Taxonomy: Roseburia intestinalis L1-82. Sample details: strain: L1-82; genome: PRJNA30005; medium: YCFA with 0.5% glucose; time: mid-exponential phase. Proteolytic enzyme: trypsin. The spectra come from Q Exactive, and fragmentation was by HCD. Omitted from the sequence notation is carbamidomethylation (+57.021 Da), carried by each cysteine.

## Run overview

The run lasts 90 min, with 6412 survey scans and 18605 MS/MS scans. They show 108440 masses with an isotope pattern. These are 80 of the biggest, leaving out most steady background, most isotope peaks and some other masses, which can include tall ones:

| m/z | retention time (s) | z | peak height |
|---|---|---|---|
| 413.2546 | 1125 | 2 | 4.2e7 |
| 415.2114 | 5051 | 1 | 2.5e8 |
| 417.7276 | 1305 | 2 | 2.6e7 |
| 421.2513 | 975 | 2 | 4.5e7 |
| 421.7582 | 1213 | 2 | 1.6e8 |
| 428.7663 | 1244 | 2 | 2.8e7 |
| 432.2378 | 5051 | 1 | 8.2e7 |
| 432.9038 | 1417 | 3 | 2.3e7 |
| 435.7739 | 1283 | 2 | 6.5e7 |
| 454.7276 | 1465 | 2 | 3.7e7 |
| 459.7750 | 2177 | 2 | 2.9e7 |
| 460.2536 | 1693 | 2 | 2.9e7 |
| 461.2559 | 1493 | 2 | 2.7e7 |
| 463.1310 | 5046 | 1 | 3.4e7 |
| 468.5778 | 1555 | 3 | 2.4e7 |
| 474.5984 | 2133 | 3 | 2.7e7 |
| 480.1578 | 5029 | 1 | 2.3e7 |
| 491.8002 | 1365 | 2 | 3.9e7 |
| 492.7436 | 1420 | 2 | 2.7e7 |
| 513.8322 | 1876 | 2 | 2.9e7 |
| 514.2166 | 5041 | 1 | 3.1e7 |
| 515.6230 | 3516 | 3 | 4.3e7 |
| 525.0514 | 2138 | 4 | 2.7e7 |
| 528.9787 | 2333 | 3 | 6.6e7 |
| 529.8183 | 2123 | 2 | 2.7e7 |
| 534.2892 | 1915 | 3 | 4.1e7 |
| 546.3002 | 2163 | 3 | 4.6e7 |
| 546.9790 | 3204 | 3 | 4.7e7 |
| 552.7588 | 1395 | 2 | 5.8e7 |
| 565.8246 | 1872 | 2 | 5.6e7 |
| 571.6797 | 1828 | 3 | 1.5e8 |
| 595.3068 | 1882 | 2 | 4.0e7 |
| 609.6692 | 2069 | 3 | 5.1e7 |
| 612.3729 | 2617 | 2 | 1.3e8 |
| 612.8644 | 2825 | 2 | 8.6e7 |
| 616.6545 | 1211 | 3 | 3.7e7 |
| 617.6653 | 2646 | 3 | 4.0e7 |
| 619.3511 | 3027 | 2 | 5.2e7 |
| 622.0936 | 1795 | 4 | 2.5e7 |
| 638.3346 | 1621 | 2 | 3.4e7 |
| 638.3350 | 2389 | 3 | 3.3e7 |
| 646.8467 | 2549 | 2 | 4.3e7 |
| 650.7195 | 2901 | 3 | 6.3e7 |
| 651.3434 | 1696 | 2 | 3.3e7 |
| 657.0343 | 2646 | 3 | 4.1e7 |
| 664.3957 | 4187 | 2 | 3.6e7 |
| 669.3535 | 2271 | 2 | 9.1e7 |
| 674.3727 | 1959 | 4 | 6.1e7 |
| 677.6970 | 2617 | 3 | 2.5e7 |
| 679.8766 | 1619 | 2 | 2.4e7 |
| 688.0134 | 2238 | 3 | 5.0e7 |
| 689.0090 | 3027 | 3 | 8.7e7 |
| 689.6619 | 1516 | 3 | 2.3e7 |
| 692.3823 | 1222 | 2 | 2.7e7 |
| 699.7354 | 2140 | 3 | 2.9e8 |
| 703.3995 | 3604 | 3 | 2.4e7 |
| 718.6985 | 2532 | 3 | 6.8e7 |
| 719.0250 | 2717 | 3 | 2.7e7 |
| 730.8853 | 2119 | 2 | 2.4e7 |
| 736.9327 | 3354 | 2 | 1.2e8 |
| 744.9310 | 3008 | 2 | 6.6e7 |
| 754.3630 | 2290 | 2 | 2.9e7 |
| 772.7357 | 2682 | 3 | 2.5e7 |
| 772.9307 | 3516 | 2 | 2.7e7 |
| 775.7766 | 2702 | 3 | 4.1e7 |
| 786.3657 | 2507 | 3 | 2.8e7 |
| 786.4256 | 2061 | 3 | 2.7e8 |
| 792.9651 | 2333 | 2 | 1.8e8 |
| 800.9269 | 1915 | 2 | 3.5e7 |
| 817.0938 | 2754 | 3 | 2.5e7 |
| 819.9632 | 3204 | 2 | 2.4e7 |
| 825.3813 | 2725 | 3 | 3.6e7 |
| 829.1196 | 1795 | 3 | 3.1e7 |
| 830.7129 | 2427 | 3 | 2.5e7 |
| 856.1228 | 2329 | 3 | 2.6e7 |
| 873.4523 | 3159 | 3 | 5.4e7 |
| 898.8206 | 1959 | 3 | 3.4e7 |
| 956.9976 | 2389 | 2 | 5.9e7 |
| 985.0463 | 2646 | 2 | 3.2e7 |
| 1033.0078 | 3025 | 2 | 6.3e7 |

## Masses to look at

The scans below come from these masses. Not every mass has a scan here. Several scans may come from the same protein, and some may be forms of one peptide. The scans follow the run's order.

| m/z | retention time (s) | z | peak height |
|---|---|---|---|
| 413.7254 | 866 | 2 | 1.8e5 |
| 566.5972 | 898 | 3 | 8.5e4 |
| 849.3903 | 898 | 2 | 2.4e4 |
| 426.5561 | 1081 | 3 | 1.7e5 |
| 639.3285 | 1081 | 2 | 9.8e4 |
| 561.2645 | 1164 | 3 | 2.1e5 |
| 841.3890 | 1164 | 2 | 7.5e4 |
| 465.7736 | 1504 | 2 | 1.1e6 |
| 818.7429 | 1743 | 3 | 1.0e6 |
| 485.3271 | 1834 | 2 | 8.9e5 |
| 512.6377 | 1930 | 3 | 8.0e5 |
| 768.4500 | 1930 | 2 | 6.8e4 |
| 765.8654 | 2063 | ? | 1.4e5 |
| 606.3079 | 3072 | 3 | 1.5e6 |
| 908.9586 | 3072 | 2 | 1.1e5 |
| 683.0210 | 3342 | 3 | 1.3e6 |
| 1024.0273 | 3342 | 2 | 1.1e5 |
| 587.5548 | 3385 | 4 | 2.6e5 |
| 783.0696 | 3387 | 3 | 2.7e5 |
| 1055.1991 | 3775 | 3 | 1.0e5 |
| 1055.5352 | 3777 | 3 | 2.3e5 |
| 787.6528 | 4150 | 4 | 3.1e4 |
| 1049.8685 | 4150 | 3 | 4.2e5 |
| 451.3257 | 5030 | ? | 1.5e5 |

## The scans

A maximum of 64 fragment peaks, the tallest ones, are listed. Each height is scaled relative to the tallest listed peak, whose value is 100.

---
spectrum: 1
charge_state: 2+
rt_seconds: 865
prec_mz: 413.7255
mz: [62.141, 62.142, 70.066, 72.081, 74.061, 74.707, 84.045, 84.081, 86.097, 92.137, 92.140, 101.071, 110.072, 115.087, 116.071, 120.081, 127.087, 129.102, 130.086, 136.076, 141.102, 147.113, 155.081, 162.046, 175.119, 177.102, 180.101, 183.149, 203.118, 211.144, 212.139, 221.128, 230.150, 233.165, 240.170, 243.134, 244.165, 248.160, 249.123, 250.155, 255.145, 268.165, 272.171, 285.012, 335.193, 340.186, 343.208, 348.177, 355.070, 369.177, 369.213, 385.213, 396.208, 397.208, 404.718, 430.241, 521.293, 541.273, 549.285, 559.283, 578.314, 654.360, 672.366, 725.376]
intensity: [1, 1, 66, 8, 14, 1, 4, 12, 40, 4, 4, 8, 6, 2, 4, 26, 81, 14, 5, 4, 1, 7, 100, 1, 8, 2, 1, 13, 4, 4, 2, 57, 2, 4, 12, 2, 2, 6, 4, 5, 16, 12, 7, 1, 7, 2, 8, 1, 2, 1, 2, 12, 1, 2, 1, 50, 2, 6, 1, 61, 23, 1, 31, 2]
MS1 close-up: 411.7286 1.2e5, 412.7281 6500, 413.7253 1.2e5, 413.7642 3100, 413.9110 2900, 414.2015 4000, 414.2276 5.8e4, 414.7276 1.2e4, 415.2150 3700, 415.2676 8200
Peak assignments: 175.119 [y1] | 272.171 [y2] | 343.208 [y3] | 430.241 [y4] | 559.283 [y5] | 672.366 [y6] | 385.213 [y7++] | 155.081 [b2] | 268.165 [b3] | 397.208 [b4] | 255.145 [y2-NH3] | 541.273 [y5-H2O] | 654.360 [y6-H2O] | 250.155 [b3-H2O] | 127.087 [a2] | 240.170 [a3] | 369.213 [a4] | 404.718 [prec-H2O++] | 183.149 [int(PL-CO)] | 211.144 [int(PL)] | 243.134 [int(LE)] | 340.186 [int(PLE)] | 70.066 [immonium P] | 84.045 [immonium E-H2O] | 86.097 [immonium L/I]
Candidate sequences:
- GPLESAPR - 99%

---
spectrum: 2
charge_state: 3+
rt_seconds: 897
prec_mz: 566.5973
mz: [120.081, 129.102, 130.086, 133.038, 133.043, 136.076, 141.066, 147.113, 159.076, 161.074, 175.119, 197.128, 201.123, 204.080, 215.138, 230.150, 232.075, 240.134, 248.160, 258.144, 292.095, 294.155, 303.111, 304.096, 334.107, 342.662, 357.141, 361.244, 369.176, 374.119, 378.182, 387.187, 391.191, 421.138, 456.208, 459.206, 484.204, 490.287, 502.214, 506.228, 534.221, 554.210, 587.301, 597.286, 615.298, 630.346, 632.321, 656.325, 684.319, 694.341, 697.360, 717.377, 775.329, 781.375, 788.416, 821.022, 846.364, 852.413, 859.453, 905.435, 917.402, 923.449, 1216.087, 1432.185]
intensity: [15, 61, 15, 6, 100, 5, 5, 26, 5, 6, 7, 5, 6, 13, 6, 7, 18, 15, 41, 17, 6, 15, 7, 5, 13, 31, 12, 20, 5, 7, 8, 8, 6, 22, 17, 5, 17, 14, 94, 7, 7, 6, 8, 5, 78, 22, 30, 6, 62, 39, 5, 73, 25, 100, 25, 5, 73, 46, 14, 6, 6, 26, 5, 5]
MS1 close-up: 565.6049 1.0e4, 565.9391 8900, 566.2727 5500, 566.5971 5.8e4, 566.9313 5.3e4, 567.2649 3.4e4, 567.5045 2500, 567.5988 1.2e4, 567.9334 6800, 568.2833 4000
Peak assignments: 147.113 [y1] | 248.160 [y2] | 361.244 [y3] | 490.287 [y4] | 694.341 [y6] | 781.375 [y7] | 391.191 [y7++] | 852.413 [y8] | 923.449 [y9] | 258.144 [b2] | 387.187 [b3] | 502.214 [b4] | 615.298 [b5] | 775.329 [b6] | 846.364 [b7] | 917.402 [b8] | 459.206 [b8++] | 129.102 [y1-H2O] | 130.086 [y1-NH3] | 630.346 [y6-CH4SO] | 717.377 [y7-CH4SO] | 788.416 [y8-CH4SO] | 859.453 [y9-CH4SO] | 905.435 [y9-H2O] | 240.134 [b2-H2O] | 369.176 [b3-H2O] | 484.204 [b4-H2O] | 597.286 [b5-H2O] | 230.150 [a2] | 587.301 [a5] | 141.066 [int(AS-H2O)] | 159.076 [int(AS)] | 197.128 [int(IT-H2O)] | 204.080 [int(CA-CO)] | 215.138 [int(IT)] | 232.075 [int(CA)] | 292.095 [int(SGM[+15.9949])] | 303.111 [int(CAA)] | 334.107 [int(GM[+15.9949]E)] | 374.119 [int(EED)] | 421.138 [int(SGM[+15.9949]E)] | 133.043 [immonium C(cam)]
Candidate sequences:
- KEEDICAASGM[+15.9949]EITK - 99%

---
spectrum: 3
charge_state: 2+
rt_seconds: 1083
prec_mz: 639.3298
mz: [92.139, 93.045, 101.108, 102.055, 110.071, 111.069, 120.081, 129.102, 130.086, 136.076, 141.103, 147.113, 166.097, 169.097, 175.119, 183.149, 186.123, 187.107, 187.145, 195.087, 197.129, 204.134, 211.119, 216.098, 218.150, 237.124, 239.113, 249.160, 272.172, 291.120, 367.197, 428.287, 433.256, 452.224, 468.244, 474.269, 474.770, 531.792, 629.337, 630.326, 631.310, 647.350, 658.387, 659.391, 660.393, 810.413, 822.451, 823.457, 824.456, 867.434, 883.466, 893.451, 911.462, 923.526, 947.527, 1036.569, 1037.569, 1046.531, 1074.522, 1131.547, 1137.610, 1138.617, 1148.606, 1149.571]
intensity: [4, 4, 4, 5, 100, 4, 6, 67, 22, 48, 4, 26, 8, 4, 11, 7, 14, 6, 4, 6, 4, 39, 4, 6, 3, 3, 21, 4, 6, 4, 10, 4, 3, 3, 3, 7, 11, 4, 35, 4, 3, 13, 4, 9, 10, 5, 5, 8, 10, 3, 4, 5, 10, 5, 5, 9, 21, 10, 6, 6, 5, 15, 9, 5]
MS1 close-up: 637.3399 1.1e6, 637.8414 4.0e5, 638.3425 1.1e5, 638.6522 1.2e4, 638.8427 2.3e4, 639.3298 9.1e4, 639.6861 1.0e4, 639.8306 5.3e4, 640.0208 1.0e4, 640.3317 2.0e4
Peak assignments: 147.113 [y1] | 204.134 [y2] | 367.197 [y3] | 468.244 [y4] | 631.310 [y5] | 433.256 [b3] | 647.350 [b5] | 810.413 [b6] | 911.462 [b7] | 1074.522 [b8] | 1131.547 [b9] | 129.102 [y1-H2O] | 130.086 [y1-NH3] | 186.123 [y2-H2O] | 187.107 [y2-NH3] | 629.337 [b5-H2O] | 893.451 [b7-H2O] | 249.160 [a2] | 883.466 [a7] | 1046.531 [a8] | 630.326 [prec-H2O++] | 101.108 [immonium K] | 136.076 [immonium Y]
Candidate sequences:
- IYRVDYTYGK - 99%

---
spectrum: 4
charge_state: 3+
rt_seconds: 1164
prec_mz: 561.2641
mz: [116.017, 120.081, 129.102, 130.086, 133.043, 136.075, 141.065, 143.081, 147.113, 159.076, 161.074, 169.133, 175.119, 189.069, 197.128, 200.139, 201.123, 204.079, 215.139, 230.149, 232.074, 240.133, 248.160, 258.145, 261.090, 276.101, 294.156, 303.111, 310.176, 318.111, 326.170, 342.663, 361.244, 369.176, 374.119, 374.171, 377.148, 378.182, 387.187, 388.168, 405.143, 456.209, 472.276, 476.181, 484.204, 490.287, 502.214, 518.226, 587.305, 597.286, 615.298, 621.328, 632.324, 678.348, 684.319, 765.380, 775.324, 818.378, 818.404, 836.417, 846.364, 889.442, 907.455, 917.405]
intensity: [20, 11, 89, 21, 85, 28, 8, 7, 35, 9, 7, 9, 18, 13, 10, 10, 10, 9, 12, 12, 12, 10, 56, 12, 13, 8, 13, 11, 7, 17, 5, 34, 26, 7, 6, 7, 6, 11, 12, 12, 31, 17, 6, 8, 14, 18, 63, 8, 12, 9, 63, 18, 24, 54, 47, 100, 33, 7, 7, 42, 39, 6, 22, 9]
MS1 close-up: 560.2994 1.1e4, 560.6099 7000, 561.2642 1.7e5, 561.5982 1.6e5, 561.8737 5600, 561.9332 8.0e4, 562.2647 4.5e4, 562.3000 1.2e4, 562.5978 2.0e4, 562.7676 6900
Relative to scan 2, the neutral mass is about 16.00 Da lighter. The peaks in common include that scan's b5, b6, b7, b8, y1, y2, y3 and y4. Shifted by that mass: scan 2's y6 to 678.348, y7 to 765.380, y8 to 836.417, y9 to 907.455.
Peak assignments: 147.113 [y1] | 248.160 [y2] | 361.244 [y3] | 490.287 [y4] | 621.328 [y5] | 678.348 [y6] | 765.380 [y7] | 836.417 [y8] | 907.455 [y9] | 258.145 [b2] | 387.187 [b3] | 502.214 [b4] | 615.298 [b5] | 775.324 [b6] | 388.168 [b6++] | 846.364 [b7] | 917.405 [b8] | 129.102 [y1-H2O] | 130.086 [y1-NH3] | 472.276 [y4-H2O] | 818.404 [y8-H2O] | 889.442 [y9-H2O] | 240.133 [b2-H2O] | 369.176 [b3-H2O] | 484.204 [b4-H2O] | 597.286 [b5-H2O] | 230.149 [a2] | 587.305 [a5] | 141.065 [int(AS-H2O)] | 143.081 [int(AA)] | 159.076 [int(AS)] | 161.074 [int(GM-CO)] | 189.069 [int(GM)] | 197.128 [int(IT-H2O)] | 204.079 [int(CA-CO)] | 215.139 [int(IT)] | 232.074 [int(CA)] | 261.090 [int(ME)] | 276.101 [int(SGM)] | 303.111 [int(CAA)] | 318.111 [int(GME)] | 374.119 [int(EED)] | 374.171 [int(MEI)] | 405.143 [int(SGME)] | 133.043 [immonium C(cam)]
Candidate sequences:
- KEEDICAASGMEITK - 99%

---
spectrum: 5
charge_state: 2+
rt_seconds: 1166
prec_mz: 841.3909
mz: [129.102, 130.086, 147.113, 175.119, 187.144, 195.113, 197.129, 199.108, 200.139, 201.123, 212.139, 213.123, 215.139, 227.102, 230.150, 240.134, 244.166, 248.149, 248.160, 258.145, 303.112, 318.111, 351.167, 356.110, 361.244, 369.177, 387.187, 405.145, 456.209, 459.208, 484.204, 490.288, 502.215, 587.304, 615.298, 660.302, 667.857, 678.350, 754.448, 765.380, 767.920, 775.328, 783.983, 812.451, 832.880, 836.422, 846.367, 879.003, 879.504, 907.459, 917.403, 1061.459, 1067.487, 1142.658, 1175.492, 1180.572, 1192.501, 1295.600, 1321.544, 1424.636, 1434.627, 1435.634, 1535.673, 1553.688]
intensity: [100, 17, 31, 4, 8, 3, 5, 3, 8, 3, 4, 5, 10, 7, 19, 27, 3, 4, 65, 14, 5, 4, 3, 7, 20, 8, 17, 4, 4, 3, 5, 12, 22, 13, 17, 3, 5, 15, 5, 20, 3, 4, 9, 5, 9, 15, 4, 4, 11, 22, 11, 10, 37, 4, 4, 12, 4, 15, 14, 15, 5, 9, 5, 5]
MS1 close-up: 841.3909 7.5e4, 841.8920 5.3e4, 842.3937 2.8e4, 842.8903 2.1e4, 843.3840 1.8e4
The same neutral mass as scan 4, at another charge and at about the same time. Recurring here: that scan's y1, y2, y3, y4, y6, y7, y8 and y9.
Peak assignments: 147.113 [y1] | 248.160 [y2] | 361.244 [y3] | 490.288 [y4] | 678.350 [y6] | 765.380 [y7] | 836.422 [y8] | 907.459 [y9] | 1067.487 [y10] | 1180.572 [y11] | 1295.600 [y12] | 1424.636 [y13] | 1553.688 [y14] | 258.145 [b2] | 387.187 [b3] | 502.215 [b4] | 615.298 [b5] | 775.328 [b6] | 846.367 [b7] | 917.403 [b8] | 459.208 [b8++] | 1061.459 [b10] | 1192.501 [b11] | 1321.544 [b12] | 1434.627 [b13] | 1535.673 [b14] | 129.102 [y1-H2O] | 130.086 [y1-NH3] | 240.134 [b2-H2O] | 369.177 [b3-H2O] | 484.204 [b4-H2O] | 230.150 [a2] | 587.304 [a5] | 832.880 [prec-NH3++] | 187.144 [int(IT-CO)] | 197.129 [int(IT-H2O)] | 215.139 [int(IT)] | 303.112 [int(CAA)] | 318.111 [int(GME)] | 405.145 [int(SGME)]
Candidate sequences:
- KEEDICAASGMEITK - 99%

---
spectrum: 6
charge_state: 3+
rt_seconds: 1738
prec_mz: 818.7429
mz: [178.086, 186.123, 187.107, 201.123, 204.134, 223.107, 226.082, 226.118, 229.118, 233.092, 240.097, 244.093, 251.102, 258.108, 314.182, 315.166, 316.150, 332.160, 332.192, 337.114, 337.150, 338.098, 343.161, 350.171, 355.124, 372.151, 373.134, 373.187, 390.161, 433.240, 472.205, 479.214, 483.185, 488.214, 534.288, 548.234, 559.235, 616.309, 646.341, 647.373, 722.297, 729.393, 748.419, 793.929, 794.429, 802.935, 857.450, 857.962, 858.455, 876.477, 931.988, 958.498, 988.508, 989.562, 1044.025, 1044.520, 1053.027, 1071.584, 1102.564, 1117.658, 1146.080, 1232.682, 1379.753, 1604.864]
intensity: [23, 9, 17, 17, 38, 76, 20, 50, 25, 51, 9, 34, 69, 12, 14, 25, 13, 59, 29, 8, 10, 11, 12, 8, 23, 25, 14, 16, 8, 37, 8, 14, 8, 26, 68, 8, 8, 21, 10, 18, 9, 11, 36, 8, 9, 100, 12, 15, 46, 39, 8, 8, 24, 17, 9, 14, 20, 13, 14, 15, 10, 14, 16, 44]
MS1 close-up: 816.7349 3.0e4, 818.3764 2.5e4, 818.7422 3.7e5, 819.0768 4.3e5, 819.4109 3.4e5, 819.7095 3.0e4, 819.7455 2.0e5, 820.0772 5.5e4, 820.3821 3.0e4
Peak assignments: 204.134 [y2] | 332.192 [y3] | 433.240 [y4] | 534.288 [y5] | 647.373 [y6] | 748.419 [y7] | 876.477 [y8] | 989.562 [y9] | 1117.658 [y10] | 1232.682 [y11] | 1379.753 [y12] | 1604.864 [y14] | 802.935 [y14++] | 988.508 [y17++] | 1053.027 [y18++] | 1102.564 [y19++] | 1146.080 [y20++] | 251.102 [b2] | 350.171 [b3] | 479.214 [b4] | 722.297 [b6] | 186.123 [y2-H2O] | 187.107 [y2-NH3] | 314.182 [y3-H2O] | 315.166 [y3-NH3] | 793.929 [y14-H2O++] | 794.429 [y14-NH3++] | 857.962 [y15-H2O++] | 1044.025 [y18-H2O++] | 1044.520 [y18-NH3++] | 233.092 [b2-H2O] | 332.160 [b3-H2O] | 223.107 [a2] | 201.123 [int(VE-CO)] | 226.082 [int(EN-H2O)] | 226.118 [int(QP)] | 229.118 [int(VE)] | 240.097 [int(EQ-H2O)] | 244.093 [int(EN)] | 258.108 [int(EQ)] | 316.150 [int(SVE)] | 343.161 [int(VEN)] | 355.124 [int(ENE-H2O)] | 372.151 [int(NEQ)] | 373.134 [int(ENE)] | 373.187 [int(PQF)] | 472.205 [int(VENE)] | 488.214 [int(PQFD)] | 616.309 [int(PQFDK)] | 729.393 [int(PQFDKI)]
Candidate sequences:
- YSVENEQPQFDKIQTITTQGK - 99%

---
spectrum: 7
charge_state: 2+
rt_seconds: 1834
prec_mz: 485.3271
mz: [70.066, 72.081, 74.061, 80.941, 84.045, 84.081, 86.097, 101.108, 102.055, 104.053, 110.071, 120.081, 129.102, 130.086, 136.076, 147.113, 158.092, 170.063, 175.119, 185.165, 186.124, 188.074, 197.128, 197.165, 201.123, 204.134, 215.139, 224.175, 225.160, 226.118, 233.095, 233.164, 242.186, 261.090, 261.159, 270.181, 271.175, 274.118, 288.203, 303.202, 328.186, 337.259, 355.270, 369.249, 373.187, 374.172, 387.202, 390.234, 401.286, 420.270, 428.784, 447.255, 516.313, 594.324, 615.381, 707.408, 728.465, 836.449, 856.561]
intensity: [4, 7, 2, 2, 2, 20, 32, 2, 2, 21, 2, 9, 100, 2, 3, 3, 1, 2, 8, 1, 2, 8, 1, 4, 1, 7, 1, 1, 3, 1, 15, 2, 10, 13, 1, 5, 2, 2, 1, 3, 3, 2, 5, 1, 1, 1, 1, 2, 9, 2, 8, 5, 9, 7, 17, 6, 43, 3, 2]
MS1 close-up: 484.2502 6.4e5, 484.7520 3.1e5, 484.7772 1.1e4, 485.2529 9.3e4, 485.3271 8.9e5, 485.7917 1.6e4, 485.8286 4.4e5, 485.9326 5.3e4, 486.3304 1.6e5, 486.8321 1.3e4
Peak assignments: 175.119 [y1] | 288.203 [y2] | 401.286 [y3] | 516.313 [y4] | 615.381 [y5] | 728.465 [y6] | 856.561 [y7] | 428.784 [y7++] | 242.186 [b2] | 355.270 [b3] | 158.092 [y1-NH3] | 271.175 [y2-NH3] | 420.270 [y7-NH3++] | 224.175 [b2-H2O] | 225.160 [b2-NH3] | 337.259 [b3-H2O] | 328.186 [int(LVD)] | 72.081 [immonium V] | 84.081 [immonium K-NH3] | 86.097 [immonium L/I] | 101.108 [immonium K]
Candidate sequences:
- LKLVDIIR - 99%
Probable co-eluting peptide: MELFGSVGK (2+, m/z 484.25): 147.113 [y1] | 204.134 [y2] | 261.090 [b2] | 303.202 [y3] | 374.172 [b3] | 390.234 [y4] | 447.255 [y5] | 594.324 [y6] | 707.408 [y7] | 836.449 [y8]

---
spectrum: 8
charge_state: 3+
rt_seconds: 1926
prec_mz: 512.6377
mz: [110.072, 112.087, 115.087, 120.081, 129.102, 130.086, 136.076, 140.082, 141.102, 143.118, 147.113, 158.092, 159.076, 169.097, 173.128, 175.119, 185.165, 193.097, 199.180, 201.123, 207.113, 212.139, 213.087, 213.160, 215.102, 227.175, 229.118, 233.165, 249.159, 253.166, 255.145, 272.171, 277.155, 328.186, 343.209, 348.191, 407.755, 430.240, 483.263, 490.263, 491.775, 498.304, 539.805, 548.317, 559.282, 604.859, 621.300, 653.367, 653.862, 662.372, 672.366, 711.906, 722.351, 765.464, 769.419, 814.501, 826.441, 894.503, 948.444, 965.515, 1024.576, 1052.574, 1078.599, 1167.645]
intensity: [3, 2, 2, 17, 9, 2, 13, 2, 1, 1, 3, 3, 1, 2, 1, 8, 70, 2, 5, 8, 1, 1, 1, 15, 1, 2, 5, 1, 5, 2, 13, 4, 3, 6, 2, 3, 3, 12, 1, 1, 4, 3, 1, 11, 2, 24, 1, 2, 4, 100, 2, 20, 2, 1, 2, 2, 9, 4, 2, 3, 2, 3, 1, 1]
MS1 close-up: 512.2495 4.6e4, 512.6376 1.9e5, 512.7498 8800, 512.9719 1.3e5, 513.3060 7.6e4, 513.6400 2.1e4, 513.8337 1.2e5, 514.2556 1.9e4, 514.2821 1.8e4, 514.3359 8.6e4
Against scan 1, this peptide measures about 709.45 Da heavier. The peaks in common include that scan's y1, y2, y3, y4, y5 and y6.
Peak assignments: 175.119 [y1] | 272.171 [y2] | 343.209 [y3] | 430.240 [y4] | 559.282 [y5] | 672.366 [y6] | 769.419 [y7] | 826.441 [y8] | 491.775 [y9++] | 548.317 [y10++] | 604.859 [y11++] | 662.372 [y12++] | 711.906 [y13++] | 213.160 [b2] | 328.186 [b3] | 158.092 [y1-NH3] | 255.145 [y2-NH3] | 207.113 [y4-NH3++] | 965.515 [y9-NH3] | 483.263 [y9-NH3++] | 1078.599 [y10-NH3] | 539.805 [y10-NH3++] | 653.367 [y12-H2O++] | 653.862 [y12-NH3++] | 185.165 [a2] | 141.102 [int(AP-CO)] | 159.076 [int(SA)] | 169.097 [int(AP)] | 199.180 [int(II-CO)] | 201.123 [int(DI-CO)] | 215.102 [int(VD)] | 227.175 [int(II)] | 229.118 [int(DI)] | 498.304 [int(DIIR)] | 112.087 [immonium R-NH3]
Candidate sequences:
- LVDIIRGPLESAPR - 99%

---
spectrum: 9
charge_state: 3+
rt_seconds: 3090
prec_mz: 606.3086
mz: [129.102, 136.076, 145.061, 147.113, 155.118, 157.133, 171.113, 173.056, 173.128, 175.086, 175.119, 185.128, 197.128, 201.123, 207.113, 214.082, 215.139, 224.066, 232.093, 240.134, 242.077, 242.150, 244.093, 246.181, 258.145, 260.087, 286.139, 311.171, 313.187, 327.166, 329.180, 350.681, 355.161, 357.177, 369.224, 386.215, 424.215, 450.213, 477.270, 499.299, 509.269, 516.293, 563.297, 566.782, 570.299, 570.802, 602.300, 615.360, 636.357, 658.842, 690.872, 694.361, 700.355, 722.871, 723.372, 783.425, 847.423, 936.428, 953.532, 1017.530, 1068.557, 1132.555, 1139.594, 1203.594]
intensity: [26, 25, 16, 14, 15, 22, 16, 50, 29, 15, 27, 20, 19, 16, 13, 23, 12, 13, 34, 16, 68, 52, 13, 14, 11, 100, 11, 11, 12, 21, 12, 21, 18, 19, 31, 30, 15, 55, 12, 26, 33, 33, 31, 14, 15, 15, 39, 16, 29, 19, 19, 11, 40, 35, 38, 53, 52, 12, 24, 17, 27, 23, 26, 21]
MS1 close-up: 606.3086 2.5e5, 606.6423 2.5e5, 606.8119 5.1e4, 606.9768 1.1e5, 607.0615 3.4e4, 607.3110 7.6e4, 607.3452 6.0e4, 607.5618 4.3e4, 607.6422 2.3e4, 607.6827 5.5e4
Peak assignments: 175.119 [y1] | 450.213 [y4] | 563.297 [y5] | 700.355 [y6] | 350.681 [y6++] | 847.423 [y7] | 424.215 [y7++] | 1017.530 [y9] | 509.269 [y9++] | 1132.555 [y10] | 566.782 [y10++] | 1203.594 [y11] | 602.300 [y11++] | 658.842 [y12++] | 694.361 [y13++] | 722.871 [y14++] | 173.056 [b2] | 260.087 [b3] | 386.215 [y4-CH4SO] | 499.299 [y5-CH4SO] | 636.357 [y6-CH4SO] | 783.425 [y7-CH4SO] | 953.532 [y9-CH4SO] | 477.270 [y9-CH4SO++] | 1068.557 [y10-CH4SO] | 1139.594 [y11-CH4SO] | 570.299 [y11-CH4SO++] | 690.872 [y14-CH4SO++] | 242.077 [b3-H2O] | 355.161 [b4-H2O] | 145.061 [a2] | 232.093 [a3] | 157.133 [int(AI-CO)] | 171.113 [int(IG)] | 173.128 [int(SI-CO)] | 185.128 [int(AI)] | 201.123 [int(SI)] | 240.134 [int(GSI-H2O)] | 242.150 [int(IGA)] | 244.093 [int(ADG)] | 258.145 [int(GSI)] | 286.139 [int(DGI)] | 313.187 [int(GAIA)] | 329.180 [int(SIGA)] | 357.177 [int(IADG)] | 570.802 [y11-CH4SO++ iso1] | 723.372 [y14++ iso1]
Candidate sequences:
- DGSIGAIADGIFHIGM[+15.9949]AR - 99%

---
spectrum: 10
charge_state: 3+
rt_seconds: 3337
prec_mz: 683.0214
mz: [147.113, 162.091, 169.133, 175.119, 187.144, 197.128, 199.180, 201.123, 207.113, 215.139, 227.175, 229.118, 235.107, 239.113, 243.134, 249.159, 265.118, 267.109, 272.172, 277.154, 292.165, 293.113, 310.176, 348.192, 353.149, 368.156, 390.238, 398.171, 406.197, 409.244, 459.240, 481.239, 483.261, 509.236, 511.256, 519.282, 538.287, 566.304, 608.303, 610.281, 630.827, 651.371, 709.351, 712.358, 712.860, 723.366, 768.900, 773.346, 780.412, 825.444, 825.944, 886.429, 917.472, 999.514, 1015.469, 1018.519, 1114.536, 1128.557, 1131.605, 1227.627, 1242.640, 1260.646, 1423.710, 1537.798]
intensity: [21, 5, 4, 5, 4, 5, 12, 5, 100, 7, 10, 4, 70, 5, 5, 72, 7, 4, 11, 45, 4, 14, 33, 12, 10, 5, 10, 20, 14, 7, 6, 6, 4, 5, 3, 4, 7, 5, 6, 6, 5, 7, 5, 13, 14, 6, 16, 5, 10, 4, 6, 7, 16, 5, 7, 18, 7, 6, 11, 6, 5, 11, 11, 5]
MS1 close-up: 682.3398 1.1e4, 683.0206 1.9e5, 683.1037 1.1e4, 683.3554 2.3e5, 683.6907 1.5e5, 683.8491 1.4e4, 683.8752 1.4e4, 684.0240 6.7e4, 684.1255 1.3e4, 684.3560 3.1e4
Peak assignments: 147.113 [y1] | 310.176 [y2] | 409.244 [y3] | 538.287 [y4] | 651.371 [y5] | 780.412 [y6] | 917.472 [y7] | 459.240 [y7++] | 1018.519 [y8] | 1131.605 [y9] | 566.304 [y9++] | 1260.646 [y10] | 630.827 [y10++] | 1423.710 [y11] | 712.358 [y11++] | 768.900 [y12++] | 825.444 [y13++] | 235.107 [b2] | 398.171 [b3] | 511.256 [b4] | 292.165 [y2-H2O] | 1242.640 [y10-H2O] | 207.113 [a2] | 483.261 [a4] | 187.144 [int(LT-CO)] | 197.128 [int(LT-H2O)] | 199.180 [int(IL-CO)] | 201.123 [int(EV-CO)] | 215.139 [int(LT)] | 227.175 [int(IL)] | 229.118 [int(EV)] | 239.113 [int(TH)] | 243.134 [int(EL)] | 249.159 [int(YI-CO)] | 265.118 [int(YE-CO)] | 267.109 [int(HE)] | 277.154 [int(YI)] | 293.113 [int(YE)] | 348.192 [int(AYI)] | 368.156 [int(THE)] | 390.238 [int(YIL)] | 406.197 [int(LYE)] | 481.239 [int(ELTH)] | 509.236 [int(HEIE)] | 519.282 [int(ILYE)] | 712.860 [y11++ iso1] | 825.944 [y13++ iso1]
Candidate sequences:
- YAYILYELTHEIEVYK - 99%

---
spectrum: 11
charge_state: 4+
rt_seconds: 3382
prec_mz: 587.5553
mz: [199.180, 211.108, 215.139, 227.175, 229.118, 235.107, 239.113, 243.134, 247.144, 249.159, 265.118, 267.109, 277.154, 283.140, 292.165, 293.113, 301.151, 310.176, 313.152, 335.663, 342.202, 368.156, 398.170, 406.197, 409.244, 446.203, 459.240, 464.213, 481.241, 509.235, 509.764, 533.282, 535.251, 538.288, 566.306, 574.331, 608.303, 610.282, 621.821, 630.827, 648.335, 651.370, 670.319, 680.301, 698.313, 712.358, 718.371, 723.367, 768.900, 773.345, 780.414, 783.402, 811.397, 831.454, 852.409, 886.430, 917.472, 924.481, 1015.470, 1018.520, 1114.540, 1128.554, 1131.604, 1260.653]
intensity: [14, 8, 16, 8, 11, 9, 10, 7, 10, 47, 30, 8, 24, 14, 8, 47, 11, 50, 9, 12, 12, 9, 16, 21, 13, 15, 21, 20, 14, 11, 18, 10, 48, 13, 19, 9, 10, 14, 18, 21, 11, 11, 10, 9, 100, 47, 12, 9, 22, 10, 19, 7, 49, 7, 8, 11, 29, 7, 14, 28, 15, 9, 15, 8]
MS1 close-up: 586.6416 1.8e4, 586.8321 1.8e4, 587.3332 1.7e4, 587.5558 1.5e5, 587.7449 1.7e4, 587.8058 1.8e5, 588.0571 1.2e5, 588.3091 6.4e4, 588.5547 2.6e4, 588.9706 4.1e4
Relative to scan 10, this peptide measures about 300.15 Da heavier. Recurring here: scan 10's y7++, y8, y9, y9++, y10, y10++, y11++ and y12++. Moved by the same mass: that scan's b2 to 535.251 (b5 here), b3 to 698.313 (b6 here), b4 to 811.397 (b7 here).
Peak assignments: 310.176 [y2] | 409.244 [y3] | 538.288 [y4] | 651.370 [y5] | 780.414 [y6] | 917.472 [y7] | 459.240 [y7++] | 1018.520 [y8] | 509.764 [y8++] | 1131.604 [y9] | 566.306 [y9++] | 1260.653 [y10] | 630.827 [y10++] | 712.358 [y11++] | 768.900 [y12++] | 301.151 [b3] | 464.213 [b4] | 535.251 [b5] | 698.313 [b6] | 811.397 [b7] | 924.481 [b8] | 292.165 [y2-H2O] | 621.821 [y10-H2O++] | 283.140 [b3-H2O] | 446.203 [b4-H2O] | 680.301 [b6-H2O] | 670.319 [a6] | 783.402 [a7] | 199.180 [int(IL-CO)] | 211.108 [int(EV-H2O)] | 215.139 [int(LT)] | 227.175 [int(IL)] | 229.118 [int(EV)] | 235.107 [int(YA)] | 239.113 [int(TH)] | 243.134 [int(EL)] | 249.159 [int(YI-CO)] | 265.118 [int(YE-CO)] | 267.109 [int(HE)] | 277.154 [int(YI)] | 293.113 [int(YE)] | 342.202 [int(IEV)] | 368.156 [int(THE)] | 398.170 [int(YAY)] | 406.197 [int(LYE)] | 481.241 [int(ELTH)] | 509.235 [int(HEIE)]
Candidate sequences:
- DGKYAYILYELTHEIEVYK - 99%

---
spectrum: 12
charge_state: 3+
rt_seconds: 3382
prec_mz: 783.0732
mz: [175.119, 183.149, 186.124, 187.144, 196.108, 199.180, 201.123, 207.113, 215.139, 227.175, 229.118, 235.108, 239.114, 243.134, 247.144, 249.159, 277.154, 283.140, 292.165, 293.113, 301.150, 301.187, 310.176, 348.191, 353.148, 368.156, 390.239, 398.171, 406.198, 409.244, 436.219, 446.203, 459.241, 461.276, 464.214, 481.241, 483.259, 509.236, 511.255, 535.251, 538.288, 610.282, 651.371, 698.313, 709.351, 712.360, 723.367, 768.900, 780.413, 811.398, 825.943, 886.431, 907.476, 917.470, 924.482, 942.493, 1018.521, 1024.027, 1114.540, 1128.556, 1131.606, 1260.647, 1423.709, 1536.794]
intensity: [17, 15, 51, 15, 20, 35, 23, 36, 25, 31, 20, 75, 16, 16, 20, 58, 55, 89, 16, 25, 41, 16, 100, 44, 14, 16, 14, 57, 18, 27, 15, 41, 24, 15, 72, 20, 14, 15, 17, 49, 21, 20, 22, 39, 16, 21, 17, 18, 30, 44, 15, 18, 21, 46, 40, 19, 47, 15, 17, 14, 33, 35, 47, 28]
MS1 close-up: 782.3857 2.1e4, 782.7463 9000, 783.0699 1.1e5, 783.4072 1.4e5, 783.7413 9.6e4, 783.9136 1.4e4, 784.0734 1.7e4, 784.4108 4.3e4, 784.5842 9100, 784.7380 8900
Same neutral mass as scan 11, at another charge and at about the same time. The peaks in common include that scan's y6, y7, y7++, y8, y9, y10, y11++ and y12++.
Peak assignments: 310.176 [y2] | 409.244 [y3] | 538.288 [y4] | 651.371 [y5] | 780.413 [y6] | 917.470 [y7] | 459.241 [y7++] | 1018.521 [y8] | 1131.606 [y9] | 1260.647 [y10] | 1423.709 [y11] | 712.360 [y11++] | 1536.794 [y12] | 768.900 [y12++] | 942.493 [y15++] | 1024.027 [y16++] | 301.150 [b3] | 464.214 [b4] | 535.251 [b5] | 698.313 [b6] | 811.398 [b7] | 924.482 [b8] | 292.165 [y2-H2O] | 283.140 [b3-H2O] | 446.203 [b4-H2O] | 436.219 [a4] | 186.124 [int(GK)] | 187.144 [int(LT-CO)] | 199.180 [int(IL-CO)] | 201.123 [int(EV-CO)] | 207.113 [int(YA-CO)] | 215.139 [int(LT)] | 227.175 [int(IL)] | 229.118 [int(EV)] | 235.108 [int(YA)] | 239.114 [int(TH)] | 243.134 [int(EL)] | 249.159 [int(YI-CO)] | 277.154 [int(YI)] | 293.113 [int(YE)] | 348.191 [int(AYI)] | 368.156 [int(THE)] | 390.239 [int(YIL)] | 398.171 [int(YAY)] | 406.198 [int(LYE)] | 461.276 [int(AYIL)] | 481.241 [int(ELTH)] | 509.236 [int(HEIE)] | 511.255 [int(YAYI)]
Candidate sequences:
- DGKYAYILYELTHEIEVYK - 99%

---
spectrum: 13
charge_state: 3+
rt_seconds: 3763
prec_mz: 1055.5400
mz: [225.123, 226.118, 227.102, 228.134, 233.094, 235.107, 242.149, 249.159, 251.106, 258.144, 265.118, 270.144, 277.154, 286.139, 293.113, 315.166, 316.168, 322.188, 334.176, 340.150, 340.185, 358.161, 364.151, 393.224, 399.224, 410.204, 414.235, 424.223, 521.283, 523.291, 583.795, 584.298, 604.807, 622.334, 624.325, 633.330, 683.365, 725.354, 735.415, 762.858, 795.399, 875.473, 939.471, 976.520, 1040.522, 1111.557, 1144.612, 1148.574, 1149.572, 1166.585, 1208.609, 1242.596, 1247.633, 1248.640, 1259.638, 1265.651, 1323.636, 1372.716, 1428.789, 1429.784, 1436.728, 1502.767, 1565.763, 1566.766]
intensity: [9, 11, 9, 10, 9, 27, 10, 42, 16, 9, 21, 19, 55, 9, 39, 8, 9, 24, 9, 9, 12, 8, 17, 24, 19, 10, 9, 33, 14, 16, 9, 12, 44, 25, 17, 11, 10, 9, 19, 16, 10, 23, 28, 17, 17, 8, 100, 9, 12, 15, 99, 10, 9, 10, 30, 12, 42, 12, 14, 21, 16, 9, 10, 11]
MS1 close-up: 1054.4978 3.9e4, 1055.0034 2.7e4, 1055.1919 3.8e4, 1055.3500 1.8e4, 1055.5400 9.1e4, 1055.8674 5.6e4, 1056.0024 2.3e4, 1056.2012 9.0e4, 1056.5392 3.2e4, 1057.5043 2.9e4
Peak assignments: 322.188 [y2] | 393.224 [y3] | 521.283 [y4] | 622.334 [y5] | 735.415 [y6] | 939.471 [y8] | 1040.522 [y9] | 1111.557 [y10] | 1208.609 [y11] | 604.807 [y11++] | 1323.636 [y12] | 1436.728 [y13] | 1565.763 [y14] | 277.154 [b2] | 424.223 [b3] | 523.291 [b4] | 795.399 [b7] | 1166.585 [b11] | 1265.651 [b12] | 875.473 [y8-CH4SO] | 976.520 [y9-CH4SO] | 1144.612 [y11-CH4SO] | 1259.638 [y12-CH4SO] | 1372.716 [y13-CH4SO] | 1148.574 [b11-H2O] | 1247.633 [b12-H2O] | 249.159 [a2] | 228.134 [int(AGV)] | 235.107 [int(AY)] | 265.118 [int(YE-CO)] | 270.144 [int(PAT)] | 293.113 [int(YE)] | 315.166 [int(VNT)] | 316.168 [int(FVS-H2O)] | 334.176 [int(FVS)] | 340.150 [int(EID-H2O)] | 358.161 [int(EID)] | 364.151 [int(AYE)] | 414.235 [int(VNTV)] | 1149.572 [b11-H2O iso1] | 1248.640 [b12-H2O iso1] | 1566.766 [y14 iso1]
Candidate sequences:
- YLFVSNAGVNTVVAYEIDPATGM[+15.9949]LTQAFR as its M+1 isotope - 99%

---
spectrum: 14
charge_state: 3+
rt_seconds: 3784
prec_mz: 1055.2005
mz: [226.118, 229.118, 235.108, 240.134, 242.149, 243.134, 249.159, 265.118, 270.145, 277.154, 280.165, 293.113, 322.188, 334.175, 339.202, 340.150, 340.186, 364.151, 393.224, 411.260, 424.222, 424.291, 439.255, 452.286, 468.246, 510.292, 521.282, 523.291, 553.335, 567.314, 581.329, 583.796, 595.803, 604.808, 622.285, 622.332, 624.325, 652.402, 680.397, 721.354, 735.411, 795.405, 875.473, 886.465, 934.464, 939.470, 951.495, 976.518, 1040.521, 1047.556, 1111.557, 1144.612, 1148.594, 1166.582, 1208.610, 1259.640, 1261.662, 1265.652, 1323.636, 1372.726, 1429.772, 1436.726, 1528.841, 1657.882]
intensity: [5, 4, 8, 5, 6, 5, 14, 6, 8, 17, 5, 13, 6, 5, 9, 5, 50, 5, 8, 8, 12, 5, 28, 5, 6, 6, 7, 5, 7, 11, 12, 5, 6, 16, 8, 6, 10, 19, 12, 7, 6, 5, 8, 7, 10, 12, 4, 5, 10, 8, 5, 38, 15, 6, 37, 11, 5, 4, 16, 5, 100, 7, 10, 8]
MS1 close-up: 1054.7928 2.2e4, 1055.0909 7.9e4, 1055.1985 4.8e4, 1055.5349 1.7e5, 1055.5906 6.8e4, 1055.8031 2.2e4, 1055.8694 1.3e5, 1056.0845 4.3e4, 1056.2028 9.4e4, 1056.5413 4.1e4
Peak assignments: 322.188 [y2] | 393.224 [y3] | 521.282 [y4] | 622.332 [y5] | 735.411 [y6] | 939.470 [y8] | 1040.521 [y9] | 1111.557 [y10] | 1208.610 [y11] | 604.808 [y11++] | 1323.636 [y12] | 1436.726 [y13] | 277.154 [b2] | 424.222 [b3] | 523.291 [b4] | 795.405 [b7] | 951.495 [b9] | 1166.582 [b11] | 1265.652 [b12] | 875.473 [y8-CH4SO] | 976.518 [y9-CH4SO] | 1047.556 [y10-CH4SO] | 1144.612 [y11-CH4SO] | 595.803 [y11-H2O++] | 1259.640 [y12-CH4SO] | 1372.726 [y13-CH4SO] | 934.464 [b9-NH3] | 249.159 [a2] | 270.145 [int(PAT)] | 334.175 [int(FVS)] | 364.151 [int(AYE)]
Candidate sequences:
- YLFVSNAGVNTVVAYEIDPATGM[+15.9949]LTQAFR - 99%

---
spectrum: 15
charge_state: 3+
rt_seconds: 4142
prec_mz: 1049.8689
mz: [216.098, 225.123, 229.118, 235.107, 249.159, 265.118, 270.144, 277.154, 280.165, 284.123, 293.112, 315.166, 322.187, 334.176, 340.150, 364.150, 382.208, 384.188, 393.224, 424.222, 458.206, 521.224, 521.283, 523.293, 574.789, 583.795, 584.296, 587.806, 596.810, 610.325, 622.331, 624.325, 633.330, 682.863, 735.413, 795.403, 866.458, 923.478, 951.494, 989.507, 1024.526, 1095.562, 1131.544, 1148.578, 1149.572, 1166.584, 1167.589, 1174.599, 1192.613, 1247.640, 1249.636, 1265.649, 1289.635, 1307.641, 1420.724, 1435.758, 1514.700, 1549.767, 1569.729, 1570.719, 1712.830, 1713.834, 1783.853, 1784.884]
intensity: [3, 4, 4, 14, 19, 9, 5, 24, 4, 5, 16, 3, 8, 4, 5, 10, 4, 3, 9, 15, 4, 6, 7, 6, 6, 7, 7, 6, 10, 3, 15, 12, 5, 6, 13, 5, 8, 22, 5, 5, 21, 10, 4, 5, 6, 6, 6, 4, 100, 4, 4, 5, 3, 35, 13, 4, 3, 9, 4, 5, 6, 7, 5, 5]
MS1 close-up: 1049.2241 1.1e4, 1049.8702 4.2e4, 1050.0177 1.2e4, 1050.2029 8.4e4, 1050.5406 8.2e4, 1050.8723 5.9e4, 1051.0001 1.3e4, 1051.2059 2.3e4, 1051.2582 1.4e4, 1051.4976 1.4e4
Compared with scan 14, this peptide measures about 15.99 Da lighter. Recurring here: that scan's b9, b11, b12, y2, y3, y4, y5 and y6. Shifted by that mass, divided by the ion's charge: scan 14's y8 to 923.478, y9 to 1024.526, y10 to 1095.562, y11 to 1192.613, y11++ to 596.810.
Peak assignments: 322.187 [y2] | 393.224 [y3] | 521.283 [y4] | 622.331 [y5] | 735.413 [y6] | 866.458 [y7] | 923.478 [y8] | 1024.526 [y9] | 1095.562 [y10] | 1192.613 [y11] | 596.810 [y11++] | 1307.641 [y12] | 1420.724 [y13] | 1549.767 [y14] | 1712.830 [y15] | 1783.853 [y16] | 1148.578 [y21++] | 277.154 [b2] | 424.222 [b3] | 523.293 [b4] | 610.325 [b5] | 795.403 [b7] | 951.494 [b9] | 1166.584 [b11] | 1265.649 [b12] | 1435.758 [b14] | 1174.599 [y11-H2O] | 587.806 [y11-H2O++] | 1289.635 [y12-H2O] | 1247.640 [b12-H2O] | 249.159 [a2] | 216.098 [int(NT)] | 229.118 [int(ID)] | 235.107 [int(AY)] | 265.118 [int(YE-CO)] | 270.144 [int(PAT)] | 284.123 [int(DPA)] | 293.112 [int(YE)] | 315.166 [int(VNT)] | 334.176 [int(FVS)] | 364.150 [int(AYE)] | 458.206 [int(PATGM)] | 521.224 [int(YEID)] | 1167.589 [b11 iso1] | 1713.834 [y15 iso1]
Candidate sequences:
- YLFVSNAGVNTVVAYEIDPATGMLTQAFR - 99%

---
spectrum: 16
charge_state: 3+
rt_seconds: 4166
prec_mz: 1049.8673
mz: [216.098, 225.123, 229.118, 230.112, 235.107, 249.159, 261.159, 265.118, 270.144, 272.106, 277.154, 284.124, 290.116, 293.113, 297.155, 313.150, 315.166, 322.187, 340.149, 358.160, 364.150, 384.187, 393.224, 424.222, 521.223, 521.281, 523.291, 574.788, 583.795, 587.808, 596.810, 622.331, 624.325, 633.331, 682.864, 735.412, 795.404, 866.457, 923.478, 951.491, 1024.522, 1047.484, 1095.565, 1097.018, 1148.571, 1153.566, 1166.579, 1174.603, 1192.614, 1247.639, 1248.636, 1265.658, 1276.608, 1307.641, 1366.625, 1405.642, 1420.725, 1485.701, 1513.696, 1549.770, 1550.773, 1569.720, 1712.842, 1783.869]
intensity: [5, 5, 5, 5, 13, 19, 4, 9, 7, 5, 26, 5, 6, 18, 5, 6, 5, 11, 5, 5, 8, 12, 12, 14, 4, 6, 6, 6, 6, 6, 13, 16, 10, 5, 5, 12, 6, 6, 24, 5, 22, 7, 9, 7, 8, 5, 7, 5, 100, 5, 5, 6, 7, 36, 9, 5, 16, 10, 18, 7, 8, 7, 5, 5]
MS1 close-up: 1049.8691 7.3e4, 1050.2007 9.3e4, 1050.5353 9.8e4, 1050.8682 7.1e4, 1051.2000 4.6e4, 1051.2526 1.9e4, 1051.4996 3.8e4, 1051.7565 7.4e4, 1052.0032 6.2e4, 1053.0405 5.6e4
The same precursor as scan 15 and at about the same time. Recurring here: that scan's y10, y11, y11++, y12, y13, y14, y15 and y16.
Peak assignments: 322.187 [y2] | 393.224 [y3] | 521.281 [y4] | 622.331 [y5] | 735.412 [y6] | 866.457 [y7] | 923.478 [y8] | 1024.522 [y9] | 1095.565 [y10] | 1192.614 [y11] | 596.810 [y11++] | 1307.641 [y12] | 1420.725 [y13] | 1549.770 [y14] | 1712.842 [y15] | 1783.869 [y16] | 277.154 [b2] | 424.222 [b3] | 523.291 [b4] | 795.404 [b7] | 951.491 [b9] | 1166.579 [b11] | 1265.658 [b12] | 1174.603 [y11-H2O] | 587.808 [y11-H2O++] | 1247.639 [b12-H2O] | 1248.636 [b12-NH3] | 249.159 [a2] | 216.098 [int(NT)] | 229.118 [int(ID)] | 230.112 [int(TQ)] | 235.107 [int(AY)] | 261.159 [int(LF)] | 265.118 [int(YE-CO)] | 270.144 [int(PAT)] | 272.106 [int(TGM-H2O)] | 284.124 [int(DPA)] | 290.116 [int(TGM)] | 293.113 [int(YE)] | 297.155 [int(VNT-H2O)] | 315.166 [int(VNT)] | 340.149 [int(EID-H2O)] | 358.160 [int(EID)] | 364.150 [int(AYE)] | 521.223 [int(YEID)] | 1550.773 [y14 iso1]
Candidate sequences:
- YLFVSNAGVNTVVAYEIDPATGMLTQAFR - 99%

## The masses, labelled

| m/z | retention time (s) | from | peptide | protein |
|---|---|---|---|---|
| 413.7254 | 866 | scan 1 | GPLESAPR | 6-phosphogluconolactonase (C7GD36) |
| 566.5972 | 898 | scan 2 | KEEDICAASGM[+15.9949]EITK | 6-phosphogluconolactonase (C7GD36) |
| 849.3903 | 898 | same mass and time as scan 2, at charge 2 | KEEDICAASGM[+15.9949]EITK | 6-phosphogluconolactonase (C7GD36) |
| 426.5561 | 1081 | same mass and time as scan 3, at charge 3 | IYRVDYTYGK | 6-phosphogluconolactonase (C7GD36) |
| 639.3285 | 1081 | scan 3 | IYRVDYTYGK | 6-phosphogluconolactonase (C7GD36) |
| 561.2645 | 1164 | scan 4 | KEEDICAASGMEITK | 6-phosphogluconolactonase (C7GD36) |
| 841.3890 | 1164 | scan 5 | KEEDICAASGMEITK | 6-phosphogluconolactonase (C7GD36) |
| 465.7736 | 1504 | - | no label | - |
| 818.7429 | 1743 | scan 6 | YSVENEQPQFDKIQTITTQGK | 6-phosphogluconolactonase (C7GD36) |
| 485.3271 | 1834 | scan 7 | LKLVDIIR | 6-phosphogluconolactonase (C7GD36) |
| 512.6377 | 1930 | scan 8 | LVDIIRGPLESAPR | 6-phosphogluconolactonase (C7GD36) |
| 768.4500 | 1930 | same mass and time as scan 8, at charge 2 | LVDIIRGPLESAPR | 6-phosphogluconolactonase (C7GD36) |
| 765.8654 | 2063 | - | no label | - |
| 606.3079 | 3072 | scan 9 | DGSIGAIADGIFHIGM[+15.9949]AR | 6-phosphogluconolactonase (C7GD36) |
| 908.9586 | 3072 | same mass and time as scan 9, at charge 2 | DGSIGAIADGIFHIGM[+15.9949]AR | 6-phosphogluconolactonase (C7GD36) |
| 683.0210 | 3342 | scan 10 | YAYILYELTHEIEVYK | 6-phosphogluconolactonase (C7GD36) |
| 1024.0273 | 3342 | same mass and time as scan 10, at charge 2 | YAYILYELTHEIEVYK | 6-phosphogluconolactonase (C7GD36) |
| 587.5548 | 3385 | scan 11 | DGKYAYILYELTHEIEVYK | 6-phosphogluconolactonase (C7GD36) |
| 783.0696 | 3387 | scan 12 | DGKYAYILYELTHEIEVYK | 6-phosphogluconolactonase (C7GD36) |
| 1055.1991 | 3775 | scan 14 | YLFVSNAGVNTVVAYEIDPATGM[+15.9949]LTQAFR | 6-phosphogluconolactonase (C7GD36) |
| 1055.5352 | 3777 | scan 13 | YLFVSNAGVNTVVAYEIDPATGM[+15.9949]LTQAFR as its M+1 isotope | 6-phosphogluconolactonase (C7GD36) |
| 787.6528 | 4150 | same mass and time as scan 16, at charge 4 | YLFVSNAGVNTVVAYEIDPATGMLTQAFR | 6-phosphogluconolactonase (C7GD36) |
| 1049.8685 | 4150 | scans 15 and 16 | YLFVSNAGVNTVVAYEIDPATGMLTQAFR | 6-phosphogluconolactonase (C7GD36) |
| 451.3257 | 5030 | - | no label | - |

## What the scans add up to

- Scans 1, 2, 3, 4, 5, 6, 7, 8, 9, 10, 11, 12, 13, 14, 15 and 16: 10 peptides of 6-phosphogluconolactonase (pgl_2, C7GD36). These scans cover residues 118-135, 170-195, 202-256 and 260-288 of its 352 residues.